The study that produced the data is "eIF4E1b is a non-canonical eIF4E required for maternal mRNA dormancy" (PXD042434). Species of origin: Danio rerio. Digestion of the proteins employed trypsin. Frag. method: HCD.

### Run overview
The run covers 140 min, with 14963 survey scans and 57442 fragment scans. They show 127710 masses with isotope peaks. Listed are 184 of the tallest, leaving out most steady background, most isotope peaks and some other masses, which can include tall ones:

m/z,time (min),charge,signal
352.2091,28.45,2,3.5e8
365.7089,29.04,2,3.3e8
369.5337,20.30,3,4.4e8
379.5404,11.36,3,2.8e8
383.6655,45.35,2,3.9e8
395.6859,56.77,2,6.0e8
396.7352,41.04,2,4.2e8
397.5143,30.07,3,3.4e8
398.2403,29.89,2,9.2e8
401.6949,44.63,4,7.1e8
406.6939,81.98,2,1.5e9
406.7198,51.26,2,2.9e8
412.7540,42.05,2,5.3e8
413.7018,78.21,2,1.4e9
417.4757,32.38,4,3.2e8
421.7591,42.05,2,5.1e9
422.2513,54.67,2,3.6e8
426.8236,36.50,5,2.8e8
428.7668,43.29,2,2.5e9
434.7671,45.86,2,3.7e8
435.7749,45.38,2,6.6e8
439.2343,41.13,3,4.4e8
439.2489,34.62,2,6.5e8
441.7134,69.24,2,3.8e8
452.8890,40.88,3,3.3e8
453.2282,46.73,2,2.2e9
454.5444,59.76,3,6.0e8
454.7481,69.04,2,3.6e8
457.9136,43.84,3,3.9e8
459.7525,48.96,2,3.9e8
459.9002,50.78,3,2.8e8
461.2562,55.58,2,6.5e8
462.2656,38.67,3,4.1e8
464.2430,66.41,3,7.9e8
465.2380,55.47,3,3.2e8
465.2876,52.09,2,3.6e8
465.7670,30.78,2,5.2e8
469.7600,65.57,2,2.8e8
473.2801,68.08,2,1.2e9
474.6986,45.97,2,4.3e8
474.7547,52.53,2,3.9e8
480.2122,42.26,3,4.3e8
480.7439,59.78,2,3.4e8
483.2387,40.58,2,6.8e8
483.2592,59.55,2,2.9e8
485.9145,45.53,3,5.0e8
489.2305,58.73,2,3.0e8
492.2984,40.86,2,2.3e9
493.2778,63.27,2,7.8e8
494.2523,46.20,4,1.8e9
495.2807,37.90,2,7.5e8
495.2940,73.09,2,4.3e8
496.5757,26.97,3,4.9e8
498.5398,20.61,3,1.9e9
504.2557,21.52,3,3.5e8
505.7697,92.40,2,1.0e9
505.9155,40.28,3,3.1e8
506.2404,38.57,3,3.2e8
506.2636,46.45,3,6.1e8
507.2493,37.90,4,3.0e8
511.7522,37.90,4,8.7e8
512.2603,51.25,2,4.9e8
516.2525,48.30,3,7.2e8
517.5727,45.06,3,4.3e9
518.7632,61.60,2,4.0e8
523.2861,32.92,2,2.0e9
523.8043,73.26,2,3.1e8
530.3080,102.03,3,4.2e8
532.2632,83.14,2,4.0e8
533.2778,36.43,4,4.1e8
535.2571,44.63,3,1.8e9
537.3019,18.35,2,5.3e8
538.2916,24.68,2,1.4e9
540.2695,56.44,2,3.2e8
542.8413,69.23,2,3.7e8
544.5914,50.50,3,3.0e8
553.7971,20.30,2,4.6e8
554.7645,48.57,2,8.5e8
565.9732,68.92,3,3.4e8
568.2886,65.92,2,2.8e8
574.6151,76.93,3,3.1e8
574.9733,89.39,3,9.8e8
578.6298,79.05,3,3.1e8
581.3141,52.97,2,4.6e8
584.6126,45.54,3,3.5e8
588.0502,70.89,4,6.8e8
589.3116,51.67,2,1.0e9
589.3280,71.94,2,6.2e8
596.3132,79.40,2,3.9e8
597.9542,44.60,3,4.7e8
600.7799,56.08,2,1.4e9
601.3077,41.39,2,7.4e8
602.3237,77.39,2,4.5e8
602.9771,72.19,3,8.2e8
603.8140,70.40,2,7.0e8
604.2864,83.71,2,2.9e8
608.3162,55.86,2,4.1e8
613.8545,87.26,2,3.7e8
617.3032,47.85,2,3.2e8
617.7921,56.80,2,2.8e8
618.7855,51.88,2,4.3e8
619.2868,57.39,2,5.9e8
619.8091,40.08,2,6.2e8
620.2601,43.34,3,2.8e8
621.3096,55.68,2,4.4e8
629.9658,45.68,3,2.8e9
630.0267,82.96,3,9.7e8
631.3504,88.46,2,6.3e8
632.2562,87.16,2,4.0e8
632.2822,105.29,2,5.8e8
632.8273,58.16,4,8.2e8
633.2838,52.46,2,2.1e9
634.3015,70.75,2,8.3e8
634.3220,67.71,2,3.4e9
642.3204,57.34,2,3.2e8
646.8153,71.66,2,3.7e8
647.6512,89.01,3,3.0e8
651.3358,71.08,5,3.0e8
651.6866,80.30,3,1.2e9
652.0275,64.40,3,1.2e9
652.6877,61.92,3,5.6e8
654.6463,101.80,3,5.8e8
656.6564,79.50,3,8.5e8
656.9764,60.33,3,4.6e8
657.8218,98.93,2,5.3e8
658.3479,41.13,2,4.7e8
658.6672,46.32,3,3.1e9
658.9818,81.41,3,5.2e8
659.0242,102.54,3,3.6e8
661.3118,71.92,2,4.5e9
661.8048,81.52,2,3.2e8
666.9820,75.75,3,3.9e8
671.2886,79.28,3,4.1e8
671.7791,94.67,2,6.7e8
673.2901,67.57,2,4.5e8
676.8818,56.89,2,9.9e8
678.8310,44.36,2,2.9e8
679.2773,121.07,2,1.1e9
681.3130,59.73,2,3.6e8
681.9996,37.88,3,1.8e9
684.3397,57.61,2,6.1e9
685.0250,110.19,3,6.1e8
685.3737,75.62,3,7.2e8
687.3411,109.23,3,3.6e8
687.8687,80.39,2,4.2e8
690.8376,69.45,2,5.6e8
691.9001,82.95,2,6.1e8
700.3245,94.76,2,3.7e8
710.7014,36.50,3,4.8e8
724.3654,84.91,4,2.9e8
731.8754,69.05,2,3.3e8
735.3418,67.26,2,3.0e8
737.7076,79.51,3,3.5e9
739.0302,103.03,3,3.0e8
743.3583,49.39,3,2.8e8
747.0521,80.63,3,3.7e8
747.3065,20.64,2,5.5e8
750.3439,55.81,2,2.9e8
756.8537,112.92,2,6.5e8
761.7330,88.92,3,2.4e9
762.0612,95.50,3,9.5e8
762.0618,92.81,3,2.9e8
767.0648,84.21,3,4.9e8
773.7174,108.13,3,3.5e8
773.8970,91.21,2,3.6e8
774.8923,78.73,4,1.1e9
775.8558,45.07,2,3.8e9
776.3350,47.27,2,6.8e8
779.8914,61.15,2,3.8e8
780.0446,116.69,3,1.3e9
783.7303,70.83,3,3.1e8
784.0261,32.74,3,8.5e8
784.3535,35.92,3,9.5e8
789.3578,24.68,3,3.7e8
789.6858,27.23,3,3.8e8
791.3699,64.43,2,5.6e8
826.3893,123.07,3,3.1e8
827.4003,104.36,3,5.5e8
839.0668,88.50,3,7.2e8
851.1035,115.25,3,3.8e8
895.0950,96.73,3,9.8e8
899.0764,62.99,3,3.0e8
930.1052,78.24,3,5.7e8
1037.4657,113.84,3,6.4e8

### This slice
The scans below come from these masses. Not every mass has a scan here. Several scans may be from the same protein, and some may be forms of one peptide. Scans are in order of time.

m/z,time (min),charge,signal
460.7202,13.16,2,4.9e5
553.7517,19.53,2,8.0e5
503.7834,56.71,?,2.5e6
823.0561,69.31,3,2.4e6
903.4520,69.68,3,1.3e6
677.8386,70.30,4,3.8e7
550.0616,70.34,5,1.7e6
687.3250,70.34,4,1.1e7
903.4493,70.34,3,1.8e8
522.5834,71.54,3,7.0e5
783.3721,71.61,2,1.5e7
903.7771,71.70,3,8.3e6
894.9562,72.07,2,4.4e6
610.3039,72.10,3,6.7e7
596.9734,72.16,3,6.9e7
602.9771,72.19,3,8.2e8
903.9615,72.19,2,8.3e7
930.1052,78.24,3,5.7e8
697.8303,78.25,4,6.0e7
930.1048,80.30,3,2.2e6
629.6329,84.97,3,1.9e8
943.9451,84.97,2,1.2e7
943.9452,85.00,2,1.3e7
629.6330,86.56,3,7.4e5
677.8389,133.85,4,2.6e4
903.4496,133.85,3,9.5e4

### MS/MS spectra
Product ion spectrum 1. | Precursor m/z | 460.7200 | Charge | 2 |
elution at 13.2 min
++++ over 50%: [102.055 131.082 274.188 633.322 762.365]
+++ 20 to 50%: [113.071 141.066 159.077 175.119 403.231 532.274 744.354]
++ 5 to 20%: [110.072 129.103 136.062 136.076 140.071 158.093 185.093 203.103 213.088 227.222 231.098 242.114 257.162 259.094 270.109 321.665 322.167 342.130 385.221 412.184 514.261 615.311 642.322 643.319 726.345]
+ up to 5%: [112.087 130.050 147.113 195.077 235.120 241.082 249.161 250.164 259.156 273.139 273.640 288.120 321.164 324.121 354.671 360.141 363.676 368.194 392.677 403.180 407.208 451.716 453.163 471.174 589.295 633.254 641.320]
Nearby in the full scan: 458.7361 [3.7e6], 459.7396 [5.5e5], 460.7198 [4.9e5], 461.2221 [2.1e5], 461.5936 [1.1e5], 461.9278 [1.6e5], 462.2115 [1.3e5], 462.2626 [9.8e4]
Annotation:
* 175.119 = y1 +R
* 274.188 = y2 +V
* 403.231 = y3 +E
* 532.274 = y4 +E
* 633.322 = y5 +T
* 762.365 = y6 +E
* 159.077 = b2 +GT
* 288.120 = b3 +E
* 158.093 = y1-NH3
* 257.162 = y2-NH3
* 385.221 = y3-H2O
* 514.261 = y4-H2O
* 615.311 = y5-H2O
* 744.354 = y6-H2O
* 141.066 = b2-H2O
* 270.109 = b3-H2O
* 131.082 = a2
* 451.716 = precursor-H2O^2+
* 203.103 = TE-CO internal
* 213.088 = TE-H2O internal
* 231.098 = TE internal
* 241.082 = EE-H2O internal
* 259.094 = EE internal
* 342.130 = ETE-H2O internal
* 360.141 = ETE internal
* 102.055 = immonium E
* 112.087 = immonium R-NH3
Possible sequences: {"GTETEEVR": 0.99}
Source protein: Eukaryotic translation initiation factor 4E family member 1c isoform X1 (eif4e1c, A0AC58H109)

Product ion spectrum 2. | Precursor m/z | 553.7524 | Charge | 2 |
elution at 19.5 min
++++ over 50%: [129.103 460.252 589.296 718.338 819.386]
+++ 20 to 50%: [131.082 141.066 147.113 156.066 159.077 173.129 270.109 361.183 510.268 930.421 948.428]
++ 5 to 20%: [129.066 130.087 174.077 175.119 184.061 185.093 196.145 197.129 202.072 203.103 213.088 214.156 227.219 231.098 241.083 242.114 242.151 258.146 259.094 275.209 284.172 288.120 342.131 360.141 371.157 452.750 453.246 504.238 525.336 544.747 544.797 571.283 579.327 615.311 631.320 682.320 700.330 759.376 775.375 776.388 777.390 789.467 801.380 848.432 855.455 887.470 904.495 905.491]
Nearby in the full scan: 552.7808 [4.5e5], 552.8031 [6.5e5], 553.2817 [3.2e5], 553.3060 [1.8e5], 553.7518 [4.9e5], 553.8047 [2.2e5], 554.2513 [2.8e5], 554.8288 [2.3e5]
Compared with scan 1, this peptide measures about 186.06 Da heavier. Shared peaks include scan 1's b2 and b3. Shifted by that mass: scan 1's y1 to 361.183 (y3 here), y2 to 460.252 (y4 here), y3 to 589.296 (y5 here), y4 to 718.338 (y6 here), y5 to 819.386 (y7 here).
Annotation:
* 361.183 = y3 +RAD
* 460.252 = y4 +V
* 589.296 = y5 +E
* 718.338 = y6 +E
* 819.386 = y7 +T
* 948.428 = y8 +E
* 159.077 = b2 +GT
* 288.120 = b3 +E
* 571.283 = y5-H2O
* 700.330 = y6-H2O
* 801.380 = y7-H2O
* 930.421 = y8-H2O
* 141.066 = b2-H2O
* 270.109 = b3-H2O
* 371.157 = b4-H2O
* 131.082 = a2
* 544.747 = precursor-H2O^2+
* 203.103 = TE-CO internal
* 213.088 = TE-H2O internal
* 231.098 = TE internal
* 241.083 = EE-H2O internal
* 259.094 = EE internal
* 342.131 = ETE-H2O internal
* 360.141 = ETE internal
Possible sequences: {"GTETEEVRAD": 0.99}
Source protein: Eukaryotic translation initiation factor 4E family member 1c isoform X1 (eif4e1c, A0AC58H109)

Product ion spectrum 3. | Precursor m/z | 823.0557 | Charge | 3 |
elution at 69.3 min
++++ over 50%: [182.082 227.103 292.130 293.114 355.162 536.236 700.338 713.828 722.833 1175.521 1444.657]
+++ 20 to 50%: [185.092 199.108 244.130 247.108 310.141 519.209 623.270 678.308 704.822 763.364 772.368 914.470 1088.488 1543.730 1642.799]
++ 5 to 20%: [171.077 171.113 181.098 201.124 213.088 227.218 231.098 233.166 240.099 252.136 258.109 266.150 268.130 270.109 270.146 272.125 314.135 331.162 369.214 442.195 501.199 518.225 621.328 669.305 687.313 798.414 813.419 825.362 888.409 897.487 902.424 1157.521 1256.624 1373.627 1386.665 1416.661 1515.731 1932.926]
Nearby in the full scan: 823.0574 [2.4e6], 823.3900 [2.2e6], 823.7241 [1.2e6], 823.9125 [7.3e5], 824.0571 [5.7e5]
Annotation:
* 182.082 = y1 +Y
* 310.141 = y2 +Q
* 536.236 = y4 +PE
* 623.270 = y5 +S
* 825.362 = y7 +TT
* 902.424 = b8
* 1088.488 = b10 +AD
* 1175.521 = b11 +S
* 1373.627 = b13 +PT
* 687.313 = b13^2+
* 1444.657 = b14 +A
* 722.833 = b14^2+
* 1543.730 = b15 +V
* 772.368 = b15^2+
* 1642.799 = b16 +V
* 292.130 = y2-H2O
* 293.114 = y2-NH3
* 518.225 = y4-H2O
* 519.209 = y4-NH3
* 1932.926 = y18-NH3
* 270.109 = b3-H2O
* 1157.521 = b11-H2O
* 678.308 = b13-H2O^2+
* 713.828 = b14-H2O^2+
* 763.364 = b15-H2O^2+
* 1416.661 = a14
* 1515.731 = a15
* 171.113 = AV internal
* 181.098 = PT-H2O internal
* 185.092 = SP internal
* 199.108 = PT internal
* 201.124 = VT internal
* 213.088 = TE-H2O internal
* 227.103 = PE internal
* 231.098 = TE internal
* 240.099 = EQ-H2O internal
* 252.136 = PTA-H2O internal
* 258.109 = EQ internal
* 270.146 = PTA internal
* 314.135 = SPE internal
* 355.162 = PEQ internal
* 369.214 = PTAV internal
* 442.195 = SPEQ internal
Possible sequences: {"GTETEEVRADSPTAVVTTSPEQY": 0.99}
Source protein: Eukaryotic translation initiation factor 4E family member 1c isoform X1 (eif4e1c, A0AC58H109)

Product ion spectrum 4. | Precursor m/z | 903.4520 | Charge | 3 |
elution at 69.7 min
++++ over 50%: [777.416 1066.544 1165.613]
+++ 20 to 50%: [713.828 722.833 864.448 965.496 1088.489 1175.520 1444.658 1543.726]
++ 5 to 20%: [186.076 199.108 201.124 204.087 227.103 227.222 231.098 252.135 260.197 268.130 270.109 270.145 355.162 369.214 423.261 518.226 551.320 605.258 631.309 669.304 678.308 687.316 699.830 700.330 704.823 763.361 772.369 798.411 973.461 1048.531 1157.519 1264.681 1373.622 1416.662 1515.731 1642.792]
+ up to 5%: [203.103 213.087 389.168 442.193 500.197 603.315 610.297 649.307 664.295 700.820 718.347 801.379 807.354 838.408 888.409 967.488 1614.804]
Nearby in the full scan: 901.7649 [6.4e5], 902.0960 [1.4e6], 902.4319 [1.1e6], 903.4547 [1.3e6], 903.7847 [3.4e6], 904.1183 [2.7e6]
Compared with scan 3, this peptide measures about 241.19 Da heavier. Shared peaks include scan 3's b11, b13, b13^2+, b14, b14^2+, b15, b15^2+ and b16. Shifted by that mass: scan 3's y1 to 423.261 (y3 here), y2 to 551.320 (y4 here), y4 to 777.416 (y6 here), y5 to 864.448 (y7 here), y7 to 1066.544 (y9 here).
Annotation:
* 260.197 = y2 +IK
* 423.261 = y3 +Y
* 551.320 = y4 +Q
* 777.416 = y6 +PE
* 864.448 = y7 +S
* 965.496 = y8 +T
* 1066.544 = y9 +T
* 1165.613 = y10 +V
* 1264.681 = y11 +V
* 389.168 = b4
* 973.461 = b9
* 1088.489 = b10 +D
* 1175.520 = b11 +S
* 1373.622 = b13 +PT
* 687.316 = b13^2+
* 1444.658 = b14 +A
* 722.833 = b14^2+
* 1543.726 = b15 +V
* 772.369 = b15^2+
* 1642.792 = b16 +V
* 1048.531 = y9-H2O
* 270.109 = b3-H2O
* 500.197 = b5-H2O
* 1157.519 = b11-H2O
* 678.308 = b13-H2O^2+
* 713.828 = b14-H2O^2+
* 763.361 = b15-H2O^2+
* 1416.662 = a14
* 1515.731 = a15
* 1614.804 = a16
* 199.108 = PT internal
* 201.124 = VT internal
* 203.103 = TT internal
* 213.087 = TE-H2O internal
* 227.103 = PE internal
* 231.098 = TE internal
* 252.135 = PTA-H2O internal
* 270.145 = PTA internal
* 355.162 = PEQ internal
* 369.214 = PTAV internal
* 442.193 = SPEQ internal
* 518.226 = PEQY internal
* 631.309 = PEQYI internal
Possible sequences: {"GTETEEVRADSPTAVVTTSPEQYIK": 0.99}
Source protein: Eukaryotic translation initiation factor 4E family member 1c isoform X1 (eif4e1c, A0AC58H109)

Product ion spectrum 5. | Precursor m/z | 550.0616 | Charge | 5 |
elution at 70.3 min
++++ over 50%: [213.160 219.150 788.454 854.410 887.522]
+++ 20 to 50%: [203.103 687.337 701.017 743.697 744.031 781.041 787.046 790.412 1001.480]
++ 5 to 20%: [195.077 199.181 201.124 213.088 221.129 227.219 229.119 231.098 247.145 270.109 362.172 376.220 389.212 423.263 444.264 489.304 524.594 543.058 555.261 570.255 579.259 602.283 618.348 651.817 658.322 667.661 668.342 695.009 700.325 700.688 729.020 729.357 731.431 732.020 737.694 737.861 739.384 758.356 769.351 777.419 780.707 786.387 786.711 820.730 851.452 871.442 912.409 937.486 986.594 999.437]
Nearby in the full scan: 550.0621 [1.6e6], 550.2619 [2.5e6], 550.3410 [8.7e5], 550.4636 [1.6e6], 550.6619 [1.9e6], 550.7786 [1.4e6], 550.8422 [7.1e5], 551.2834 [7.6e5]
Annotation: no ion series assigned
Possible sequences: not identified

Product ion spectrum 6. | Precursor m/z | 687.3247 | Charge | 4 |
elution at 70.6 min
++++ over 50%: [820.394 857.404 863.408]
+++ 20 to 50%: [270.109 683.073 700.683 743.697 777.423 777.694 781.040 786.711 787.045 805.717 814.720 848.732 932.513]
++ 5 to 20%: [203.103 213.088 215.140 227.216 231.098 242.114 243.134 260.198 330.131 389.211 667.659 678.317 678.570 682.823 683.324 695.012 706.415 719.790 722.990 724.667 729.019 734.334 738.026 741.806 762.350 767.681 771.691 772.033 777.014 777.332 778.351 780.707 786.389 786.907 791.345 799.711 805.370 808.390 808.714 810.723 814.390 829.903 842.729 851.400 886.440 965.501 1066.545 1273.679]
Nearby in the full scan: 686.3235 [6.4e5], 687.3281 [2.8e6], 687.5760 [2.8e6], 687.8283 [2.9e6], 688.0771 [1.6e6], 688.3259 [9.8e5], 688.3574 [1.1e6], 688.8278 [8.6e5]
Annotation: no ion series assigned
Possible sequences: no peptide assigned

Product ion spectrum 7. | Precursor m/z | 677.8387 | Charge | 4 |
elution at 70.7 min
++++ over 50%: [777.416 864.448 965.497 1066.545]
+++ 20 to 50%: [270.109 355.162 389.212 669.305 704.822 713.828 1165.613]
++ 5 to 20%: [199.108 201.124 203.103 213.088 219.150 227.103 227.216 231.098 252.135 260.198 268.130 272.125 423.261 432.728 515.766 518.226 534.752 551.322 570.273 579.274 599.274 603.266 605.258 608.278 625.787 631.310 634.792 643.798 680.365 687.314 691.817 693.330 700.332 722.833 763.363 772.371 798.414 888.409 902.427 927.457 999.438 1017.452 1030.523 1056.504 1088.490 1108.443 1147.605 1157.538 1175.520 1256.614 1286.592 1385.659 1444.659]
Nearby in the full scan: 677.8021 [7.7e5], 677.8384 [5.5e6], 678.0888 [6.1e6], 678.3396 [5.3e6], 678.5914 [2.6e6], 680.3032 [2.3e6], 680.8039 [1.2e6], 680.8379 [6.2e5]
Same neutral mass as scan 4, at another charge. Recurring here: scan 4's y2, y3, y4, y6, y7, y8, y9 and y10.
Annotation:
* 260.198 = y2 +IK
* 423.261 = y3 +Y
* 551.322 = y4 +Q
* 680.365 = y5 +E
* 777.416 = y6 +P
* 389.212 = y6^2+
* 864.448 = y7 +S
* 432.728 = y7^2+
* 965.497 = y8 +T
* 1066.545 = y9 +T
* 1165.613 = y10 +V
* 902.427 = b8
* 1088.490 = b10 +AD
* 1175.520 = b11 +S
* 687.314 = b13^2+ +PT
* 1444.659 = b14 +A
* 722.833 = b14^2+
* 772.371 = b15^2+ +V
* 1147.605 = y10-H2O
* 270.109 = b3-H2O
* 713.828 = b14-H2O^2+
* 763.363 = b15-H2O^2+
* 199.108 = PT internal
* 201.124 = VT internal
* 203.103 = TT internal
* 213.088 = TE-H2O internal
* 227.103 = PE internal
* 231.098 = TE internal
* 355.162 = PEQ internal
* 518.226 = PEQY internal
* 631.310 = PEQYI internal
Possible sequences: {"GTETEEVRADSPTAVVTTSPEQYIK": 0.99}
Source protein: Eukaryotic translation initiation factor 4E family member 1c isoform X1 (eif4e1c, A0AC58H109)

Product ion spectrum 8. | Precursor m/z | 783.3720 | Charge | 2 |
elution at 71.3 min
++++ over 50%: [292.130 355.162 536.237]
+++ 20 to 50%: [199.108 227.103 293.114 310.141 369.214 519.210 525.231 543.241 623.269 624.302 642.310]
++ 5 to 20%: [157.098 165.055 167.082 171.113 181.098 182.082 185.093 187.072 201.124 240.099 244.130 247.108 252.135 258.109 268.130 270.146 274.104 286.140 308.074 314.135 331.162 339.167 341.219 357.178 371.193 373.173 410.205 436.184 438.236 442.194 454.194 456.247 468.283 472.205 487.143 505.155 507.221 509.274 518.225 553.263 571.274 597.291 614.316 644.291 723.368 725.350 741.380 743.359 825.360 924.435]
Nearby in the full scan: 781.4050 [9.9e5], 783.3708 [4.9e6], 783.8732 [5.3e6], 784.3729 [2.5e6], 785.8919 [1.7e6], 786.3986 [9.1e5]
Against scan 3, the neutral mass is about 901.42 Da lighter. Recurring here: scan 3's y1, y2, y4, y5 and y7. Moved by the same mass: that scan's b10 to 187.072 (b2 here), b11 to 274.104 (b3 here), b13 to 472.205 (b5 here), b14 to 543.241 (b6 here), b15 to 642.310 (b7 here).
Annotation:
* 182.082 = y1 +Y
* 310.141 = y2 +Q
* 536.237 = y4 +PE
* 623.269 = y5 +S
* 825.360 = y7 +TT
* 924.435 = y8 +V
* 187.072 = b2 +AD
* 274.104 = b3 +S
* 472.205 = b5 +PT
* 543.241 = b6 +A
* 642.310 = b7 +V
* 741.380 = b8 +V
* 292.130 = y2-H2O
* 293.114 = y2-NH3
* 518.225 = y4-H2O
* 519.210 = y4-NH3
* 454.194 = b5-H2O
* 525.231 = b6-H2O
* 624.302 = b7-H2O
* 723.368 = b8-H2O
* 614.316 = a7
* 157.098 = SP-CO internal
* 167.082 = SP-H2O internal
* 171.113 = AV internal
* 181.098 = PT-H2O internal
* 185.093 = SP internal
* 199.108 = PT internal
* 201.124 = VT internal
* 227.103 = PE internal
* 240.099 = EQ-H2O internal
* 252.135 = PTA-H2O internal
* 258.109 = EQ internal
* 268.130 = SPT-H2O internal
* 270.146 = PTA internal
* 286.140 = SPT internal
* 314.135 = SPE internal
* 355.162 = PEQ internal
* 357.178 = SPTA internal
* 369.214 = PTAV internal
* 442.194 = SPEQ internal
* 468.283 = PTAVV internal
Possible sequences: {"ADSPTAVVTTSPEQY": 0.99}
Source protein: Eukaryotic translation initiation factor 4E family member 1c isoform X1 (eif4e1c, A0AC58H109)

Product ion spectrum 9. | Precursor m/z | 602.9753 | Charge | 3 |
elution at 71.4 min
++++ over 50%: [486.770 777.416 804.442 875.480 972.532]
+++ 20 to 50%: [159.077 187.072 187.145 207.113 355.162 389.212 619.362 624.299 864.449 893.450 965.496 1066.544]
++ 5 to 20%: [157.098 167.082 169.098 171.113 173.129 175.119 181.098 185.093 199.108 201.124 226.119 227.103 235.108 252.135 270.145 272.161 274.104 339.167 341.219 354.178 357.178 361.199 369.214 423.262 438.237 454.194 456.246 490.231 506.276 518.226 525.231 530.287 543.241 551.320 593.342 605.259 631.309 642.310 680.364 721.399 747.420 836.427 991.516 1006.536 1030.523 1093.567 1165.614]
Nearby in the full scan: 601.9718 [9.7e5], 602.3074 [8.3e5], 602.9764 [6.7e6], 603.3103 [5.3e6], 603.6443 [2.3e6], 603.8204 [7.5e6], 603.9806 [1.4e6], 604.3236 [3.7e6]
Relative to scan 8, this peptide measures about 241.17 Da heavier. Shared peaks include scan 8's b2, b3, b6 and b7. Shifted by that mass: that scan's y1 to 423.262 (y3 here), y2 to 551.320 (y4 here), y4 to 777.416 (y6 here), y5 to 864.449 (y7 here), y7 to 1066.544 (y9 here).
Annotation:
* 423.262 = y3 +YIK
* 551.320 = y4 +Q
* 680.364 = y5 +E
* 777.416 = y6 +P
* 389.212 = y6^2+
* 864.449 = y7 +S
* 965.496 = y8 +T
* 1066.544 = y9 +T
* 1165.614 = y10 +V
* 187.072 = b2 +AD
* 274.104 = b3 +S
* 543.241 = b6 +PTA
* 642.310 = b7 +V
* 454.194 = b5-H2O
* 525.231 = b6-H2O
* 624.299 = b7-H2O
* 159.077 = a2
* 252.135 = PTA-H2O internal
* 270.145 = PTA internal
* 272.161 = TAV internal
* 355.162 = PEQ internal
* 357.178 = SPTA internal
* 369.214 = PTAV internal
* 518.226 = PEQY internal
* 631.309 = PEQYI internal
Possible sequences: {"ADSPTAVVTTSPEQYIK": 0.99}
Source protein: Eukaryotic translation initiation factor 4E family member 1c isoform X1 (eif4e1c, A0AC58H109)

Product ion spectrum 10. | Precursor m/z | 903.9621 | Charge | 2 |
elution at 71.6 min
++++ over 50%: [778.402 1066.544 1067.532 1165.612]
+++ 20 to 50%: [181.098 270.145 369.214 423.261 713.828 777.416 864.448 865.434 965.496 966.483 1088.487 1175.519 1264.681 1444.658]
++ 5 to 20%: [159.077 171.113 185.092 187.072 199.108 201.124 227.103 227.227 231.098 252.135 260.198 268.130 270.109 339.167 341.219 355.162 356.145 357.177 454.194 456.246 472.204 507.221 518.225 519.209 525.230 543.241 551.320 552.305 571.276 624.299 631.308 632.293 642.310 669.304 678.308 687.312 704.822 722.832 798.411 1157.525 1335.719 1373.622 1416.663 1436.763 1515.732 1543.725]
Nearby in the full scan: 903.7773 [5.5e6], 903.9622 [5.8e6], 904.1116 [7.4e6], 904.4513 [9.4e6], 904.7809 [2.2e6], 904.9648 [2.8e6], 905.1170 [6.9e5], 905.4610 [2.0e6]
The same neutral mass as scan 9, in a different charge state and at about the same time. Shared peaks include scan 9's b7, y3, y4, y6, y7, y8, y9 and y10.
Annotation:
* 260.198 = y2 +IK
* 423.261 = y3 +Y
* 551.320 = y4 +Q
* 777.416 = y6 +PE
* 864.448 = y7 +S
* 965.496 = y8 +T
* 1066.544 = y9 +T
* 1165.612 = y10 +V
* 1264.681 = y11 +V
* 1335.719 = y12 +A
* 1436.763 = y13 +T
* 187.072 = b2 +AD
* 472.204 = b5 +SPT
* 543.241 = b6 +A
* 642.310 = b7 +V
* 454.194 = b5-H2O
* 525.230 = b6-H2O
* 624.299 = b7-H2O
* 159.077 = a2
* 252.135 = PTA-H2O internal
* 270.145 = PTA internal
* 355.162 = PEQ internal
* 357.177 = SPTA internal
* 369.214 = PTAV internal
* 518.225 = PEQY internal
* 631.308 = PEQYI internal
Possible sequences: {"ADSPTAVVTTSPEQYIK": 0.99}
Source protein: Eukaryotic translation initiation factor 4E family member 1c isoform X1 (eif4e1c, A0AC58H109)

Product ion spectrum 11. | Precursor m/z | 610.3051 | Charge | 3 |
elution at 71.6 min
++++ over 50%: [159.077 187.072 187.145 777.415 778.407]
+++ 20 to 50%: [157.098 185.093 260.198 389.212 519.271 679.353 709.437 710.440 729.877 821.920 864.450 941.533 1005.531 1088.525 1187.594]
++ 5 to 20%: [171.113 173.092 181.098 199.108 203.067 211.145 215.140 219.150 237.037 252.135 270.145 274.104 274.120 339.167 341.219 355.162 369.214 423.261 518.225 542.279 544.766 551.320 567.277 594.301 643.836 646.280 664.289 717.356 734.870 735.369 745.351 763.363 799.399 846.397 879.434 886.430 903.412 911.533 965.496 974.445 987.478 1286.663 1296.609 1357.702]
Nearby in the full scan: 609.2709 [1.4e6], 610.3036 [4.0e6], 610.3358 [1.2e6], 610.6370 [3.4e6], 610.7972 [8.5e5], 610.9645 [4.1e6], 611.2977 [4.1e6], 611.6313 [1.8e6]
Compared with scan 10, the neutral mass is about 21.98 Da heavier. Recurring here: that scan's b2, y2, y3 and y4. Moved by the same mass: scan 10's y6 to 799.399, y7 to 886.430, y8 to 987.478, y9 to 1088.525, y10 to 1187.594.
Annotation:
* 260.198 = y2 +IK
* 423.261 = y3 +Y
* 551.320 = y4 +Q
* 799.399 = y6 +PE[Cation:Na]
* 886.430 = y7 +S
* 987.478 = y8 +T
* 1088.525 = y9 +T
* 544.766 = y9^2+
* 1187.594 = y10 +V
* 594.301 = y10^2+
* 1286.663 = y11 +V
* 643.836 = y11^2+
* 1357.702 = y12 +A
* 679.353 = y12^2+
* 729.877 = y13^2+ +T
* 778.407 = y14^2+ +P
* 519.271 = y14^3+
* 821.920 = y15^2+ +S
* 879.434 = y16^2+ +D
* 187.072 = b2 +AD
* 274.104 = b3 +S
* 159.077 = a2
* 157.098 = SP-CO internal
* 171.113 = AV internal
* 173.092 = TA internal
* 181.098 = PT-H2O internal
* 185.093 = SP internal
* 199.108 = PT internal
* 203.067 = DS internal
* 252.135 = PTA-H2O internal
* 270.145 = PTA internal
* 369.214 = PTAV internal
Possible sequences: {"ADSPTAVVTTSPEQYIK and a sodium ion in place of a proton (+21.982 Da), position not fixed by the fragments": 0.90}
Source protein: Eukaryotic translation initiation factor 4E family member 1c isoform X1 (eif4e1c, A0AC58H109)

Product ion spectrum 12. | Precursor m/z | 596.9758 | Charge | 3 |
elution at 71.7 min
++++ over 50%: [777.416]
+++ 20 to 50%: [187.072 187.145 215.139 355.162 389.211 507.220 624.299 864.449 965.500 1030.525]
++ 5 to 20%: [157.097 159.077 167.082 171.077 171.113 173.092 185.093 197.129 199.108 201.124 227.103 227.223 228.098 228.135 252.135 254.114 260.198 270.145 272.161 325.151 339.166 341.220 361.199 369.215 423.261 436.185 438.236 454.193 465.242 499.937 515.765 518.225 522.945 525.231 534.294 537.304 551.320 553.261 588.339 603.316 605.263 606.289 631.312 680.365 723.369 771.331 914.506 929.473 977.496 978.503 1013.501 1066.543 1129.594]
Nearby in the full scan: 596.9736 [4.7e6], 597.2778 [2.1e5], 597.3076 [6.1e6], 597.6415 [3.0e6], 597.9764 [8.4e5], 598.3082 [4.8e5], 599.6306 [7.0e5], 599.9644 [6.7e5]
Compared with scan 9, this peptide measures about 18.00 Da lighter. Shared peaks include that scan's y3, y4, y5, y6, y6^2+, y7, y8 and y9. Shifted by that mass: that scan's b6 to 525.231, b7 to 624.299.
Annotation:
* 260.198 = y2 +IK
* 423.261 = y3 +Y
* 551.320 = y4 +Q
* 680.365 = y5 +E
* 777.416 = y6 +P
* 389.211 = y6^2+
* 864.449 = y7 +S
* 965.500 = y8 +T
* 1066.543 = y9 +T
* 187.072 = b2 +AD
* 454.193 = b5 +SPT[Dehydrated]
* 525.231 = b6 +A
* 624.299 = b7 +V
* 723.369 = b8 +V
* 534.294 = y4-NH3
* 436.185 = b5-H2O
* 507.220 = b6-H2O
* 606.289 = b7-H2O
* 159.077 = a2
* 157.097 = SP-CO internal
* 167.082 = SP-H2O internal
* 171.113 = AV internal
* 185.093 = SP internal
* 199.108 = PE-CO internal
* 201.124 = VT internal
* 227.103 = PE internal
* 252.135 = PT[Dehydrated]A internal
* 339.166 = SPT[Dehydrated]A internal
* 355.162 = PEQ internal
* 518.225 = PEQY internal
* 631.312 = PEQYI internal
Possible sequences: {"ADSPT[Dehydrated]AVVTTSPEQYIK": 0.55, "ADS[Dehydrated]PTAVVTTSPEQYIK": 0.30}
Same sequence; the site is what is uncertain.
Source protein: Eukaryotic translation initiation factor 4E family member 1c isoform X1 (eif4e1c, A0AC58H109)

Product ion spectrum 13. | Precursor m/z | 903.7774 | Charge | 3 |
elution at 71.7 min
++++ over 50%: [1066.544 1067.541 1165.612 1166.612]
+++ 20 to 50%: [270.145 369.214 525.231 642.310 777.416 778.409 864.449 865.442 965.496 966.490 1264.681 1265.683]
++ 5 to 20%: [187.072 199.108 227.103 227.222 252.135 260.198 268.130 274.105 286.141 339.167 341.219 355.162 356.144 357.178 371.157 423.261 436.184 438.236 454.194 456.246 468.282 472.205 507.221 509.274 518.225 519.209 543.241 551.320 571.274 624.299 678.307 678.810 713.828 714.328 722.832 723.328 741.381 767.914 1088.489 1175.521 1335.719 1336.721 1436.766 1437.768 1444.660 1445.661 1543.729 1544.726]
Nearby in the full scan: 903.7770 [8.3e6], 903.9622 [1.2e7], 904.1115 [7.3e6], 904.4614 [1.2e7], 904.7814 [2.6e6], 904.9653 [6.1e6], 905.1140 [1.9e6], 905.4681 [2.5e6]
Relative to scan 4, the neutral mass is about 0.98 Da heavier. The peaks in common include that scan's b10, b11, b14, b14^2+, b15, y2 and y3. Shifted by that mass: that scan's y6 to 778.409, y7 to 865.442, y8 to 966.490, y9 to 1067.541, y10 to 1166.612.
Annotation:
* 260.198 = y2 +IK
* 423.261 = y3 +Y
* 778.409 = y6 +PEQ[Deamidated]
* 865.442 = y7 +S
* 966.490 = y8 +T
* 1067.541 = y9 +T
* 1166.612 = y10 +V
* 1265.683 = y11 +V
* 1336.721 = y12 +A
* 1437.768 = y13 +T
* 767.914 = y14^2+ +P
* 518.225 = b5
* 1088.489 = b10
* 1175.521 = b11 +S
* 1444.660 = b14 +PTA
* 722.832 = b14^2+
* 1543.729 = b15 +V
* 371.157 = b4-H2O
* 678.307 = b13-H2O^2+
* 678.810 = b13-NH3^2+
* 713.828 = b14-H2O^2+
* 714.328 = b14-NH3^2+
* 274.105 = ADS internal
* 723.328 = b14^2+ 13C
* 1445.661 = b14 13C
* 1544.726 = b15 13C
Possible sequences: {"GTETEEVRADSPTAVVTTSPEQ[Deamidated]YIK": 0.70}
Source protein: Eukaryotic translation initiation factor 4E family member 1c isoform X1 (eif4e1c, A0AC58H109), if the peptide is right

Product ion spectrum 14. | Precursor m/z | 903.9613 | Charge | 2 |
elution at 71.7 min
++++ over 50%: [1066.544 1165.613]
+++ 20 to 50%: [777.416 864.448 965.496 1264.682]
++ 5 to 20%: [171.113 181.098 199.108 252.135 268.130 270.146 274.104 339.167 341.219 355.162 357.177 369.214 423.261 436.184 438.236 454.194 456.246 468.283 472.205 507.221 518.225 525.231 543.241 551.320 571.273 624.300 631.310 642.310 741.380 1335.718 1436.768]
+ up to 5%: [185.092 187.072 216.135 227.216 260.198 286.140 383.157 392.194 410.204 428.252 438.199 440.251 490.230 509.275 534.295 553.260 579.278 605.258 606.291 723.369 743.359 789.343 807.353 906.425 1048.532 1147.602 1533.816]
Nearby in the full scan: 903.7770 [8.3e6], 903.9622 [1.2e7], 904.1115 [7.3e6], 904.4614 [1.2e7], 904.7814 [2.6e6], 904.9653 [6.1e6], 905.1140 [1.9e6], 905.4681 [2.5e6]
The same precursor as scan 10 and at about the same time. Recurring here: scan 10's y6, y7, y8, y9, y10, y11, y12 and y13.
Annotation:
* 260.198 = y2 +IK
* 423.261 = y3 +Y
* 551.320 = y4 +Q
* 777.416 = y6 +PE
* 864.448 = y7 +S
* 965.496 = y8 +T
* 1066.544 = y9 +T
* 1165.613 = y10 +V
* 1264.682 = y11 +V
* 1335.718 = y12 +A
* 1436.768 = y13 +T
* 1533.816 = y14 +P
* 187.072 = b2 +AD
* 274.104 = b3 +S
* 472.205 = b5 +PT
* 543.241 = b6 +A
* 642.310 = b7 +V
* 741.380 = b8 +V
* 534.295 = y4-NH3
* 1048.532 = y9-H2O
* 1147.602 = y10-H2O
* 454.194 = b5-H2O
* 525.231 = b6-H2O
* 624.300 = b7-H2O
* 723.369 = b8-H2O
* 171.113 = AV internal
* 181.098 = PT-H2O internal
* 185.092 = SP internal
* 199.108 = PT internal
* 252.135 = PTA-H2O internal
* 268.130 = SPT-H2O internal
* 270.146 = PTA internal
* 286.140 = SPT internal
* 355.162 = PEQ internal
* 357.177 = SPTA internal
* 369.214 = PTAV internal
* 468.283 = PTAVV internal
* 518.225 = PEQY internal
* 631.310 = PEQYI internal
Possible sequences: {"ADSPTAVVTTSPEQYIK": 0.99}
Source protein: Eukaryotic translation initiation factor 4E family member 1c isoform X1 (eif4e1c, A0AC58H109)

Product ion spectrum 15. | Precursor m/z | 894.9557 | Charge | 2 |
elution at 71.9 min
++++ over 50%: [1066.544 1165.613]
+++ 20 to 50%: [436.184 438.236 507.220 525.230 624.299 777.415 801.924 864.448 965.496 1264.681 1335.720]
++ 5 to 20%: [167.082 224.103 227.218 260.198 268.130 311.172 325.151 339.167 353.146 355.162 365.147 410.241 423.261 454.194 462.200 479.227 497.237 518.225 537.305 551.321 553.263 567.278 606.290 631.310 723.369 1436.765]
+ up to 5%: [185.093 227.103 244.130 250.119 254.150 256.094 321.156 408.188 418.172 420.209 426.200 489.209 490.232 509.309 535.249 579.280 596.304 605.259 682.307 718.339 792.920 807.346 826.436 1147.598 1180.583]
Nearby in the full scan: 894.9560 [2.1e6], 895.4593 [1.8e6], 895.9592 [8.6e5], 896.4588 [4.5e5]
Against scan 9, the neutral mass is about 18.01 Da lighter. Recurring here: that scan's y3, y4, y6, y7, y8, y9 and y10. Moved by the same mass: that scan's b3 to 256.094, b6 to 525.230, b7 to 624.299.
Annotation:
* 260.198 = y2 +IK
* 423.261 = y3 +Y
* 551.321 = y4 +Q
* 777.415 = y6 +PE
* 864.448 = y7 +S
* 965.496 = y8 +T
* 1066.544 = y9 +T
* 1165.613 = y10 +V
* 1264.681 = y11 +V
* 1335.720 = y12 +A
* 1436.765 = y13 +T
* 801.924 = y15^2+ +S[Dehydrated]P
* 256.094 = b3 +ADS[Dehydrated]
* 353.146 = b4 +P
* 454.194 = b5 +T
* 525.230 = b6 +A
* 624.299 = b7 +V
* 723.369 = b8 +V
* 1147.598 = y10-H2O
* 792.920 = y15-H2O^2+
* 436.184 = b5-H2O
* 507.220 = b6-H2O
* 606.290 = b7-H2O
* 325.151 = a4
* 426.200 = a5
* 497.237 = a6
* 596.304 = a7
* 167.082 = S[Dehydrated]P internal
* 185.093 = SP internal
* 227.103 = PE internal
* 250.119 = S[Dehydrated]PT-H2O internal
* 268.130 = S[Dehydrated]PT internal
* 339.167 = S[Dehydrated]PTA internal
* 355.162 = PEQ internal
* 518.225 = PEQY internal
* 631.310 = PEQYI internal
Possible sequences: {"ADS[Dehydrated]PTAVVTTSPEQYIK": 0.80, "AD[Dehydrated]SPTAVVTTSPEQYIK": 0.05}
Same sequence; the site is what is uncertain.
Source protein: Eukaryotic translation initiation factor 4E family member 1c isoform X1 (eif4e1c, A0AC58H109)

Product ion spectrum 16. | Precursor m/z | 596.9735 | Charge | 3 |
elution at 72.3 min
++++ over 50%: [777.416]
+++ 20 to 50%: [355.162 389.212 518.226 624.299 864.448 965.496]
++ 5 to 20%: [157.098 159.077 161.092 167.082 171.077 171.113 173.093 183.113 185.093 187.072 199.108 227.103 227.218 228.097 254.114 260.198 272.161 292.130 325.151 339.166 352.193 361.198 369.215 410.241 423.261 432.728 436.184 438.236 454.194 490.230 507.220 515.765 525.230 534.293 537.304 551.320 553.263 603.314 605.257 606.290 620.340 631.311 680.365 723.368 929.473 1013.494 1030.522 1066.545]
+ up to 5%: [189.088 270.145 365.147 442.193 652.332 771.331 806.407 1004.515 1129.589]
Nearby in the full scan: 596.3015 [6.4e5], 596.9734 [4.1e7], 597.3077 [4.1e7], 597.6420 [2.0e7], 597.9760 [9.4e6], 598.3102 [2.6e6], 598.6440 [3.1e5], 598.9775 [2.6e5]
Against scan 9, this peptide measures about 18.01 Da lighter. Shared peaks include that scan's y3, y4, y5, y6, y6^2+, y7, y8 and y9. Moved by the same mass: that scan's b6 to 525.230, b7 to 624.299.
Annotation:
* 260.198 = y2 +IK
* 423.261 = y3 +Y
* 551.320 = y4 +Q
* 680.365 = y5 +E
* 777.416 = y6 +P
* 389.212 = y6^2+
* 864.448 = y7 +S
* 432.728 = y7^2+
* 965.496 = y8 +T
* 1066.545 = y9 +T
* 187.072 = b2 +AD
* 454.194 = b5 +SPT[Dehydrated]
* 525.230 = b6 +A
* 624.299 = b7 +V
* 723.368 = b8 +V
* 534.293 = y4-NH3
* 436.184 = b5-H2O
* 507.220 = b6-H2O
* 606.290 = b7-H2O
* 806.407 = b9-H2O
* 159.077 = a2
* 157.098 = SP-CO internal
* 161.092 = TS-CO internal
* 167.082 = SP-H2O internal
* 171.077 = TS-H2O internal
* 171.113 = AV internal
* 185.093 = SP internal
* 189.088 = TS internal
* 199.108 = PE-CO internal
* 227.103 = PE internal
* 292.130 = QY internal
* 339.166 = SPT[Dehydrated]A internal
* 355.162 = PEQ internal
* 442.193 = SPEQ internal
* 518.226 = PEQY internal
* 631.311 = PEQYI internal
Possible sequences: {"ADSPT[Dehydrated]AVVTTSPEQYIK": 0.55, "ADS[Dehydrated]PTAVVTTSPEQYIK": 0.30}
Same sequence; the site is what is uncertain.
Source protein: Eukaryotic translation initiation factor 4E family member 1c isoform X1 (eif4e1c, A0AC58H109)

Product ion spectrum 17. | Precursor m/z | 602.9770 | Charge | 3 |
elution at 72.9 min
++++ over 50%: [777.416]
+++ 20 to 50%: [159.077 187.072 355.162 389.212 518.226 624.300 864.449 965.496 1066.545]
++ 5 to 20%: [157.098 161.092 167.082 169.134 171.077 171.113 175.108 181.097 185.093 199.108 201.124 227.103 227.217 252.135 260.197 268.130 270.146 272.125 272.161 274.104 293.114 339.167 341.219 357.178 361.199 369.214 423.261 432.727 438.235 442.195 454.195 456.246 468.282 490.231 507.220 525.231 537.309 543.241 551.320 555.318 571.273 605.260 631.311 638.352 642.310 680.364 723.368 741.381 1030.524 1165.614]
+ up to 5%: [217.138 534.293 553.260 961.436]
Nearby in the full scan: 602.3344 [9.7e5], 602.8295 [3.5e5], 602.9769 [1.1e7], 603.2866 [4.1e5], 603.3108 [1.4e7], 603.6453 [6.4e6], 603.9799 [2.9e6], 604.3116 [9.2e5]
Same neutral mass as scan 10, at another charge. The peaks in common include scan 10's y2, y3, y4, y6, y7, y8, y9 and y10.
Annotation:
* 260.197 = y2 +IK
* 423.261 = y3 +Y
* 551.320 = y4 +Q
* 680.364 = y5 +E
* 777.416 = y6 +P
* 389.212 = y6^2+
* 864.449 = y7 +S
* 432.727 = y7^2+
* 965.496 = y8 +T
* 1066.545 = y9 +T
* 1165.614 = y10 +V
* 187.072 = b2 +AD
* 274.104 = b3 +S
* 543.241 = b6 +PTA
* 642.310 = b7 +V
* 741.381 = b8 +V
* 534.293 = y4-NH3
* 454.195 = b5-H2O
* 525.231 = b6-H2O
* 624.300 = b7-H2O
* 723.368 = b8-H2O
* 159.077 = a2
* 157.098 = SP-CO internal
* 167.082 = SP-H2O internal
* 171.113 = AV internal
* 181.097 = PT-H2O internal
* 185.093 = SP internal
* 199.108 = PT internal
* 201.124 = VT internal
* 227.103 = PE internal
* 252.135 = PTA-H2O internal
* 270.146 = PTA internal
* 272.161 = TAV internal
* 355.162 = PEQ internal
* 357.178 = SPTA internal
* 369.214 = PTAV internal
* 442.195 = SPEQ internal
* 468.282 = PTAVV internal
* 518.226 = PEQY internal
* 631.311 = PEQYI internal
Possible sequences: {"ADSPTAVVTTSPEQYIK": 0.99}
Source protein: Eukaryotic translation initiation factor 4E family member 1c isoform X1 (eif4e1c, A0AC58H109)

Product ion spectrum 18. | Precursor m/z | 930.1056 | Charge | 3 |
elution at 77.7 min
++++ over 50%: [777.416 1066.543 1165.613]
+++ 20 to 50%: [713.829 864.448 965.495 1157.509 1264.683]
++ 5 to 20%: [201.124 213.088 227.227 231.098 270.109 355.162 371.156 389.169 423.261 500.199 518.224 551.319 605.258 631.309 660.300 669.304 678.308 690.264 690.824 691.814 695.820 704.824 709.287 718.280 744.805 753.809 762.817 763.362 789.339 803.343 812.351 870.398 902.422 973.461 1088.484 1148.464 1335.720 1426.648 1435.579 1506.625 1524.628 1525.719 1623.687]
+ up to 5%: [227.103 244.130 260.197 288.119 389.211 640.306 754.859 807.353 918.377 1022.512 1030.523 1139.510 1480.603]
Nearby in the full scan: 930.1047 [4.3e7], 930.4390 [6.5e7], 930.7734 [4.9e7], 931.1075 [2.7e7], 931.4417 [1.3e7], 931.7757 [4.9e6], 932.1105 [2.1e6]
Relative to scan 4, this peptide measures about 79.96 Da heavier. Recurring here: scan 4's y3, y4, y6, y7, y8, y9, y10 and y11. Shifted by that mass, divided by the ion's charge: that scan's b14 to 1524.628, b14^2+ to 762.817, b15 to 1623.687, b15^2+ to 812.351.
Annotation:
* 260.197 = y2 +IK
* 423.261 = y3 +Y
* 551.319 = y4 +Q
* 777.416 = y6 +PE
* 389.211 = y6^2+
* 864.448 = y7 +S
* 965.495 = y8 +T
* 1066.543 = y9 +T
* 1165.613 = y10 +V
* 1264.683 = y11 +V
* 1335.720 = y12 +A
* 288.119 = b3 +GTE
* 389.169 = b4 +T
* 902.422 = b8
* 973.461 = b9 +A
* 1088.484 = b10 +D
* 1524.628 = b14
* 762.817 = b14^2+
* 1623.687 = b15 +V
* 812.351 = b15^2+
* 270.109 = b3-H2O
* 371.156 = b4-H2O
* 500.199 = b5-H2O
* 1157.509 = b11-H3PO4
* 1435.579 = b13-H2O
* 678.308 = b13-H3PO4^2+
* 1426.648 = b14-H3PO4
* 1506.625 = b14-H2O
* 713.829 = b14-H3PO4^2+
* 753.809 = b14-H2O^2+
* 1525.719 = b15-H3PO4
* 763.362 = b15-H3PO4^2+
* 803.343 = b15-H2O^2+
* 201.124 = VT internal
* 213.088 = TE-H2O internal
* 227.103 = PE internal
* 231.098 = TE internal
* 355.162 = PEQ internal
* 518.224 = PEQY internal
* 631.309 = PEQYI internal
Possible sequences: {"GTETEEVRADS[Phospho]PTAVVTTSPEQYIK": 0.98}
Source protein: Eukaryotic translation initiation factor 4E family member 1c isoform X1 (eif4e1c, A0AC58H109)

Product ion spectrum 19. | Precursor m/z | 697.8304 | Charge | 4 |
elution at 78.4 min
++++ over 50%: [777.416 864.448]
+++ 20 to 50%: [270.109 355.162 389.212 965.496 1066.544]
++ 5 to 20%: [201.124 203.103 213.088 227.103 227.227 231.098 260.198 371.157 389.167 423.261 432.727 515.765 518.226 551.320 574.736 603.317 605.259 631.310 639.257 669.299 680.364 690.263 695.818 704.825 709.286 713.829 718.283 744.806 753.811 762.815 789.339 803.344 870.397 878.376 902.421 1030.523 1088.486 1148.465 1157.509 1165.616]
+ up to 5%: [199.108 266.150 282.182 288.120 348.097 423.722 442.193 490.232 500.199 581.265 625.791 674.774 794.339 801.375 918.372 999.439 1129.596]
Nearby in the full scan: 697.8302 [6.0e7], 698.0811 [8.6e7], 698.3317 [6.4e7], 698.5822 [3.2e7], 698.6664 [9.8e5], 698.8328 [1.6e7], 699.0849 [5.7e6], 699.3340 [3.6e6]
The same neutral mass as scan 18, at another charge. The peaks in common include scan 18's y3, y4, y6, y6^2+, y7, y8, y9 and y10.
Annotation:
* 260.198 = y2 +IK
* 423.261 = y3 +Y
* 551.320 = y4 +Q
* 680.364 = y5 +E
* 777.416 = y6 +P
* 389.212 = y6^2+
* 864.448 = y7 +S
* 432.727 = y7^2+
* 965.496 = y8 +T
* 1066.544 = y9 +T
* 1165.616 = y10 +V
* 288.120 = b3 +GTE
* 389.167 = b4 +T
* 902.421 = b8
* 1088.486 = b10 +AD
* 762.815 = b14^2+
* 423.722 = y7-H2O^2+
* 270.109 = b3-H2O
* 371.157 = b4-H2O
* 500.199 = b5-H2O
* 1157.509 = b11-H3PO4
* 713.829 = b14-H3PO4^2+
* 753.811 = b14-H2O^2+
* 803.344 = b15-H2O^2+
* 199.108 = PT internal
* 201.124 = VT internal
* 203.103 = TT internal
* 213.088 = TE-H2O internal
* 227.103 = PE internal
* 231.098 = TE internal
* 355.162 = PEQ internal
* 442.193 = SPEQ internal
* 518.226 = PEQY internal
* 631.310 = PEQYI internal
Possible sequences: {"GTETEEVRADS[Phospho]PTAVVTTSPEQYIK": 0.95}
Source protein: Eukaryotic translation initiation factor 4E family member 1c isoform X1 (eif4e1c, A0AC58H109)

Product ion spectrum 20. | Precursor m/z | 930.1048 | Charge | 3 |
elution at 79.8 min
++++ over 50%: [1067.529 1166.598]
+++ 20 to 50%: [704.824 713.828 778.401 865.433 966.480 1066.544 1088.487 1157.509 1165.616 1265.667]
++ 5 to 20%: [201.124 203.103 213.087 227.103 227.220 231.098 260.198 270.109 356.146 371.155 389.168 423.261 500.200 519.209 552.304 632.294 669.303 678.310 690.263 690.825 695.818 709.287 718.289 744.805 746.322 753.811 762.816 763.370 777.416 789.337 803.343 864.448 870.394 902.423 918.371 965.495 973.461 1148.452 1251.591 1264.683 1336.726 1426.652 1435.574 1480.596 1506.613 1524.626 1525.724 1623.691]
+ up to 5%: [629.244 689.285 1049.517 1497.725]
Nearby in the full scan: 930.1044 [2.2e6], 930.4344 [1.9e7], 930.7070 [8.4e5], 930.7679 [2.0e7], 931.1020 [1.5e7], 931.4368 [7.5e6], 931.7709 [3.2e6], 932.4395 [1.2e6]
Same neutral mass as scan 19, at another charge. Shared peaks include scan 19's b14^2+, y2, y3, y6, y7, y8, y9 and y10.
Annotation:
* 260.198 = y2 +IK
* 423.261 = y3 +Y
* 777.416 = y6 +PEQ
* 864.448 = y7 +S
* 965.495 = y8 +T
* 1066.544 = y9 +T
* 1165.616 = y10 +V
* 1264.683 = y11 +V
* 389.168 = b4
* 746.322 = b7 +EEV
* 902.423 = b8 +R
* 973.461 = b9 +A
* 1088.487 = b10 +D
* 1524.626 = b14
* 762.816 = b14^2+
* 1623.691 = b15 +V
* 1049.517 = y9-NH3
* 270.109 = b3-H2O
* 371.155 = b4-H2O
* 500.200 = b5-H2O
* 629.244 = b6-H2O
* 1157.509 = b11-H3PO4
* 1435.574 = b13-H2O
* 678.310 = b13-H3PO4^2+
* 718.289 = b13-H2O^2+
* 1426.652 = b14-H3PO4
* 1506.613 = b14-H2O
* 713.828 = b14-H3PO4^2+
* 753.811 = b14-H2O^2+
* 1525.724 = b15-H3PO4
* 803.343 = b15-H2O^2+
* 201.124 = VT internal
* 203.103 = TT internal
* 213.087 = TE-H2O internal
* 227.103 = PE internal
* 231.098 = TE internal
Possible sequences: {"GTETEEVRADS[Phospho]PTAVVTTSPEQYIK": 0.98}
Source protein: Eukaryotic translation initiation factor 4E family member 1c isoform X1 (eif4e1c, A0AC58H109)

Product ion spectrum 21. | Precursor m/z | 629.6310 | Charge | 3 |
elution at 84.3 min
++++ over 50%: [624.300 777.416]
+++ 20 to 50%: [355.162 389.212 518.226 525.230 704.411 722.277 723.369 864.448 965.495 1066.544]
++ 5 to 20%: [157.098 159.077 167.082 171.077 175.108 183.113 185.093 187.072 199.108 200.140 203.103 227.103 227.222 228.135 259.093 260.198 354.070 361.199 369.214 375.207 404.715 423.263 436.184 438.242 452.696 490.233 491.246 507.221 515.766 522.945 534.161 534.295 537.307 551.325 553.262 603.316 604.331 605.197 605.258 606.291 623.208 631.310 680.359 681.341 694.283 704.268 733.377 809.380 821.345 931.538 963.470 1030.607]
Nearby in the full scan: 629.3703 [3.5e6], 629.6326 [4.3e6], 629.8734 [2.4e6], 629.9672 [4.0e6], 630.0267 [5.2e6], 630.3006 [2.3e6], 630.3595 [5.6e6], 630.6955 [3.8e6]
Relative to scan 10, the neutral mass is about 79.96 Da heavier. Shared peaks include that scan's b2, y2, y3, y4, y6, y7, y8 and y9. Moved by the same mass: that scan's b6 to 623.208, b7 to 722.277.
Annotation:
* 260.198 = y2 +IK
* 423.263 = y3 +Y
* 551.325 = y4 +Q
* 680.359 = y5 +E
* 777.416 = y6 +P
* 389.212 = y6^2+
* 864.448 = y7 +S
* 965.495 = y8 +T
* 1066.544 = y9 +T
* 187.072 = b2 +AD
* 354.070 = b3 +S[Phospho]
* 623.208 = b6 +PTA
* 722.277 = b7 +V
* 821.345 = b8 +V
* 534.295 = y4-NH3
* 534.161 = b5-H2O
* 525.230 = b6-H3PO4
* 605.197 = b6-H2O
* 624.300 = b7-H3PO4
* 704.268 = b7-H2O
* 723.369 = b8-H3PO4
* 159.077 = a2
* 694.283 = a7
* 157.098 = SP-CO internal
* 167.082 = SP-H2O internal
* 175.108 = TT-CO internal
* 185.093 = SP internal
* 199.108 = PT internal
* 203.103 = TT internal
* 227.103 = PE internal
* 355.162 = PEQ internal
* 369.214 = PTAV internal
* 518.226 = PEQY internal
* 631.310 = PEQYI internal
Possible sequences: {"ADS[Phospho]PTAVVTTSPEQYIK": 0.98}
Source protein: Eukaryotic translation initiation factor 4E family member 1c isoform X1 (eif4e1c, A0AC58H109)

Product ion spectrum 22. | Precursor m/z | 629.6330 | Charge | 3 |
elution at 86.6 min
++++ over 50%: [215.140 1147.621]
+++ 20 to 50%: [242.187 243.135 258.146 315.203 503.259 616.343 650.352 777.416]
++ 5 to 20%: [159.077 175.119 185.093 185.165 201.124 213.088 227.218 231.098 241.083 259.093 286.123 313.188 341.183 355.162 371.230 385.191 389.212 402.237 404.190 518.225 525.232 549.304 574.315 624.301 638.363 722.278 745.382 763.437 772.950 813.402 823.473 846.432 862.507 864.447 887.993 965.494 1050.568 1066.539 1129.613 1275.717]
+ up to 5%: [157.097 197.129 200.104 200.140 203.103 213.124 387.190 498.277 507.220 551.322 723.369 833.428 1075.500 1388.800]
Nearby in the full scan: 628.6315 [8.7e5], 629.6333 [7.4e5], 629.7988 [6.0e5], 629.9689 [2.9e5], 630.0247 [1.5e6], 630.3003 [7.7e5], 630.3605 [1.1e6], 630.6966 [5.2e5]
The same precursor as scan 21, but 2 min later. The peaks in common include scan 21's b7, y4, y6, y6^2+, y7, y8 and y9.
Annotation:
* 551.322 = y4
* 777.416 = y6 +PE
* 389.212 = y6^2+
* 864.447 = y7 +S
* 965.494 = y8 +T
* 1066.539 = y9 +T
* 722.278 = b7
* 242.187 = y2-H2O
* 846.432 = y7-H2O
* 525.232 = b6-H3PO4
* 624.301 = b7-H3PO4
* 723.369 = b8-H3PO4
* 159.077 = a2
* 355.162 = PEQ internal
* 371.230 = TAVV internal
* 387.190 = TTSP internal
* 518.225 = PEQY internal
Possible sequences: {"ADS[Phospho]PTAVVTTSPEQYIK": 0.65, "ADSPT[Phospho]AVVTTSPEQYIK": 0.15}
Same sequence; the site is what is uncertain.
Source protein: Eukaryotic translation initiation factor 4E family member 1c isoform X1 (eif4e1c, A0AC58H109), if the peptide is right

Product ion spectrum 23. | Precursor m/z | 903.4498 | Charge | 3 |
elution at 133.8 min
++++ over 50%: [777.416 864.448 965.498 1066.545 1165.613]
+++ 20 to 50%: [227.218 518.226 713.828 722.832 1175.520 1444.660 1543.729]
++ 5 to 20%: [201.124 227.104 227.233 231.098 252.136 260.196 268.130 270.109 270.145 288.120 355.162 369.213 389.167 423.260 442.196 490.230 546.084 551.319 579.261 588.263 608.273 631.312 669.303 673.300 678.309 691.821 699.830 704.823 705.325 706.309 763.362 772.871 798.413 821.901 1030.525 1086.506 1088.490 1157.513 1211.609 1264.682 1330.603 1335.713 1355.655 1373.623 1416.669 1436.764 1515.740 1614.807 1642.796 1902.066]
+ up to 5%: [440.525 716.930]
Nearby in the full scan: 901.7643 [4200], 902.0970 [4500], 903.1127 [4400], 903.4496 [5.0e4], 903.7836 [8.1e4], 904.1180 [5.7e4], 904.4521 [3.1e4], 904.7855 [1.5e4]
The same neutral mass as scan 7, in a different charge state, but 63 min later. Recurring here: that scan's y2, y3, y4, y6, y7, y8, y9 and y10.
Annotation:
* 260.196 = y2 +IK
* 423.260 = y3 +Y
* 551.319 = y4 +Q
* 777.416 = y6 +PE
* 864.448 = y7 +S
* 965.498 = y8 +T
* 1066.545 = y9 +T
* 1165.613 = y10 +V
* 1264.682 = y11 +V
* 1335.713 = y12 +A
* 1436.764 = y13 +T
* 288.120 = b3 +GTE
* 389.167 = b4 +T
* 1088.490 = b10
* 1175.520 = b11 +S
* 588.263 = b11^2+
* 1373.623 = b13 +PT
* 1444.660 = b14 +A
* 722.832 = b14^2+
* 1543.729 = b15 +V
* 1642.796 = b16 +V
* 821.901 = b16^2+
* 270.109 = b3-H2O
* 1157.513 = b11-H2O
* 579.261 = b11-H2O^2+
* 678.309 = b13-H2O^2+
* 713.828 = b14-H2O^2+
* 763.362 = b15-H2O^2+
* 1416.669 = a14
* 1515.740 = a15
* 1614.807 = a16
* 201.124 = VT internal
* 227.104 = PE internal
* 231.098 = TE internal
* 252.136 = PTA-H2O internal
* 270.145 = PTA internal
* 355.162 = PEQ internal
* 369.213 = PTAV internal
* 442.196 = SPEQ internal
* 518.226 = PEQY internal
* 631.312 = PEQYI internal
Possible sequences: {"GTETEEVRADSPTAVVTTSPEQYIK": 0.99}
Source protein: Eukaryotic translation initiation factor 4E family member 1c isoform X1 (eif4e1c, A0AC58H109)

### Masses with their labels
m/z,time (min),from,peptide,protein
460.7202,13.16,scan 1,GTETEEVR,eif4e1c
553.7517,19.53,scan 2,GTETEEVRAD,eif4e1c
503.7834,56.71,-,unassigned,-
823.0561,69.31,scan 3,GTETEEVRADSPTAVVTTSPEQY,eif4e1c
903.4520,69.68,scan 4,GTETEEVRADSPTAVVTTSPEQYIK,eif4e1c
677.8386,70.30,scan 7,GTETEEVRADSPTAVVTTSPEQYIK,eif4e1c
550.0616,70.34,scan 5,unassigned,-
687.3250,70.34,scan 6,unassigned,-
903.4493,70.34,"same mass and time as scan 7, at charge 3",GTETEEVRADSPTAVVTTSPEQYIK,eif4e1c
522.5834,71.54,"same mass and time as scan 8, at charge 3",ADSPTAVVTTSPEQY,eif4e1c
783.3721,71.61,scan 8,ADSPTAVVTTSPEQY,eif4e1c
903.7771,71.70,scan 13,GTETEEVRADSPTAVVTTSPEQ[Deamidated]YIK (uncertain),"eif4e1c, if the peptide is right"
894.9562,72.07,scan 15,ADS[Dehydrated]PTAVVTTSPEQYIK (site uncertain),eif4e1c
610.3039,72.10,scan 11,"ADSPTAVVTTSPEQYIK, carrying a sodium ion in place of a proton (+21.982 Da) at an undetermined site",eif4e1c
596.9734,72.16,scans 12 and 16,ADSPT[Dehydrated]AVVTTSPEQYIK (site uncertain),eif4e1c
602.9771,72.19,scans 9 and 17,ADSPTAVVTTSPEQYIK,eif4e1c
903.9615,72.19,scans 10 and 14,ADSPTAVVTTSPEQYIK,eif4e1c
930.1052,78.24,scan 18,GTETEEVRADS[Phospho]PTAVVTTSPEQYIK,eif4e1c
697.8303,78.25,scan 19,GTETEEVRADS[Phospho]PTAVVTTSPEQYIK,eif4e1c
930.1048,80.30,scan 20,GTETEEVRADS[Phospho]PTAVVTTSPEQYIK,eif4e1c
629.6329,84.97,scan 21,ADS[Phospho]PTAVVTTSPEQYIK,eif4e1c
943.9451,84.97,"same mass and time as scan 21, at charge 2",ADS[Phospho]PTAVVTTSPEQYIK,eif4e1c
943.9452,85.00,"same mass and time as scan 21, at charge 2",ADS[Phospho]PTAVVTTSPEQYIK,eif4e1c
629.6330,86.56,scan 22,ADS[Phospho]PTAVVTTSPEQYIK (uncertain),"eif4e1c, if the peptide is right"
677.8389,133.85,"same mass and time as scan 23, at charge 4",GTETEEVRADSPTAVVTTSPEQYIK,eif4e1c
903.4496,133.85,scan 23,GTETEEVRADSPTAVVTTSPEQYIK,eif4e1c

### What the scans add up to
- Scans 1, 2, 3, 4, 7, 8, 9, 10, 11, 12, 14, 15, 16, 17, 18, 19, 20, 21 and 23: 6 peptides of Eukaryotic translation initiation factor 4E family member 1c isoform X1 (eif4e1c, A0AC58H109). These scans cover residues 25-49 of its 264 residues. Scans 13 and 22 may belong here too.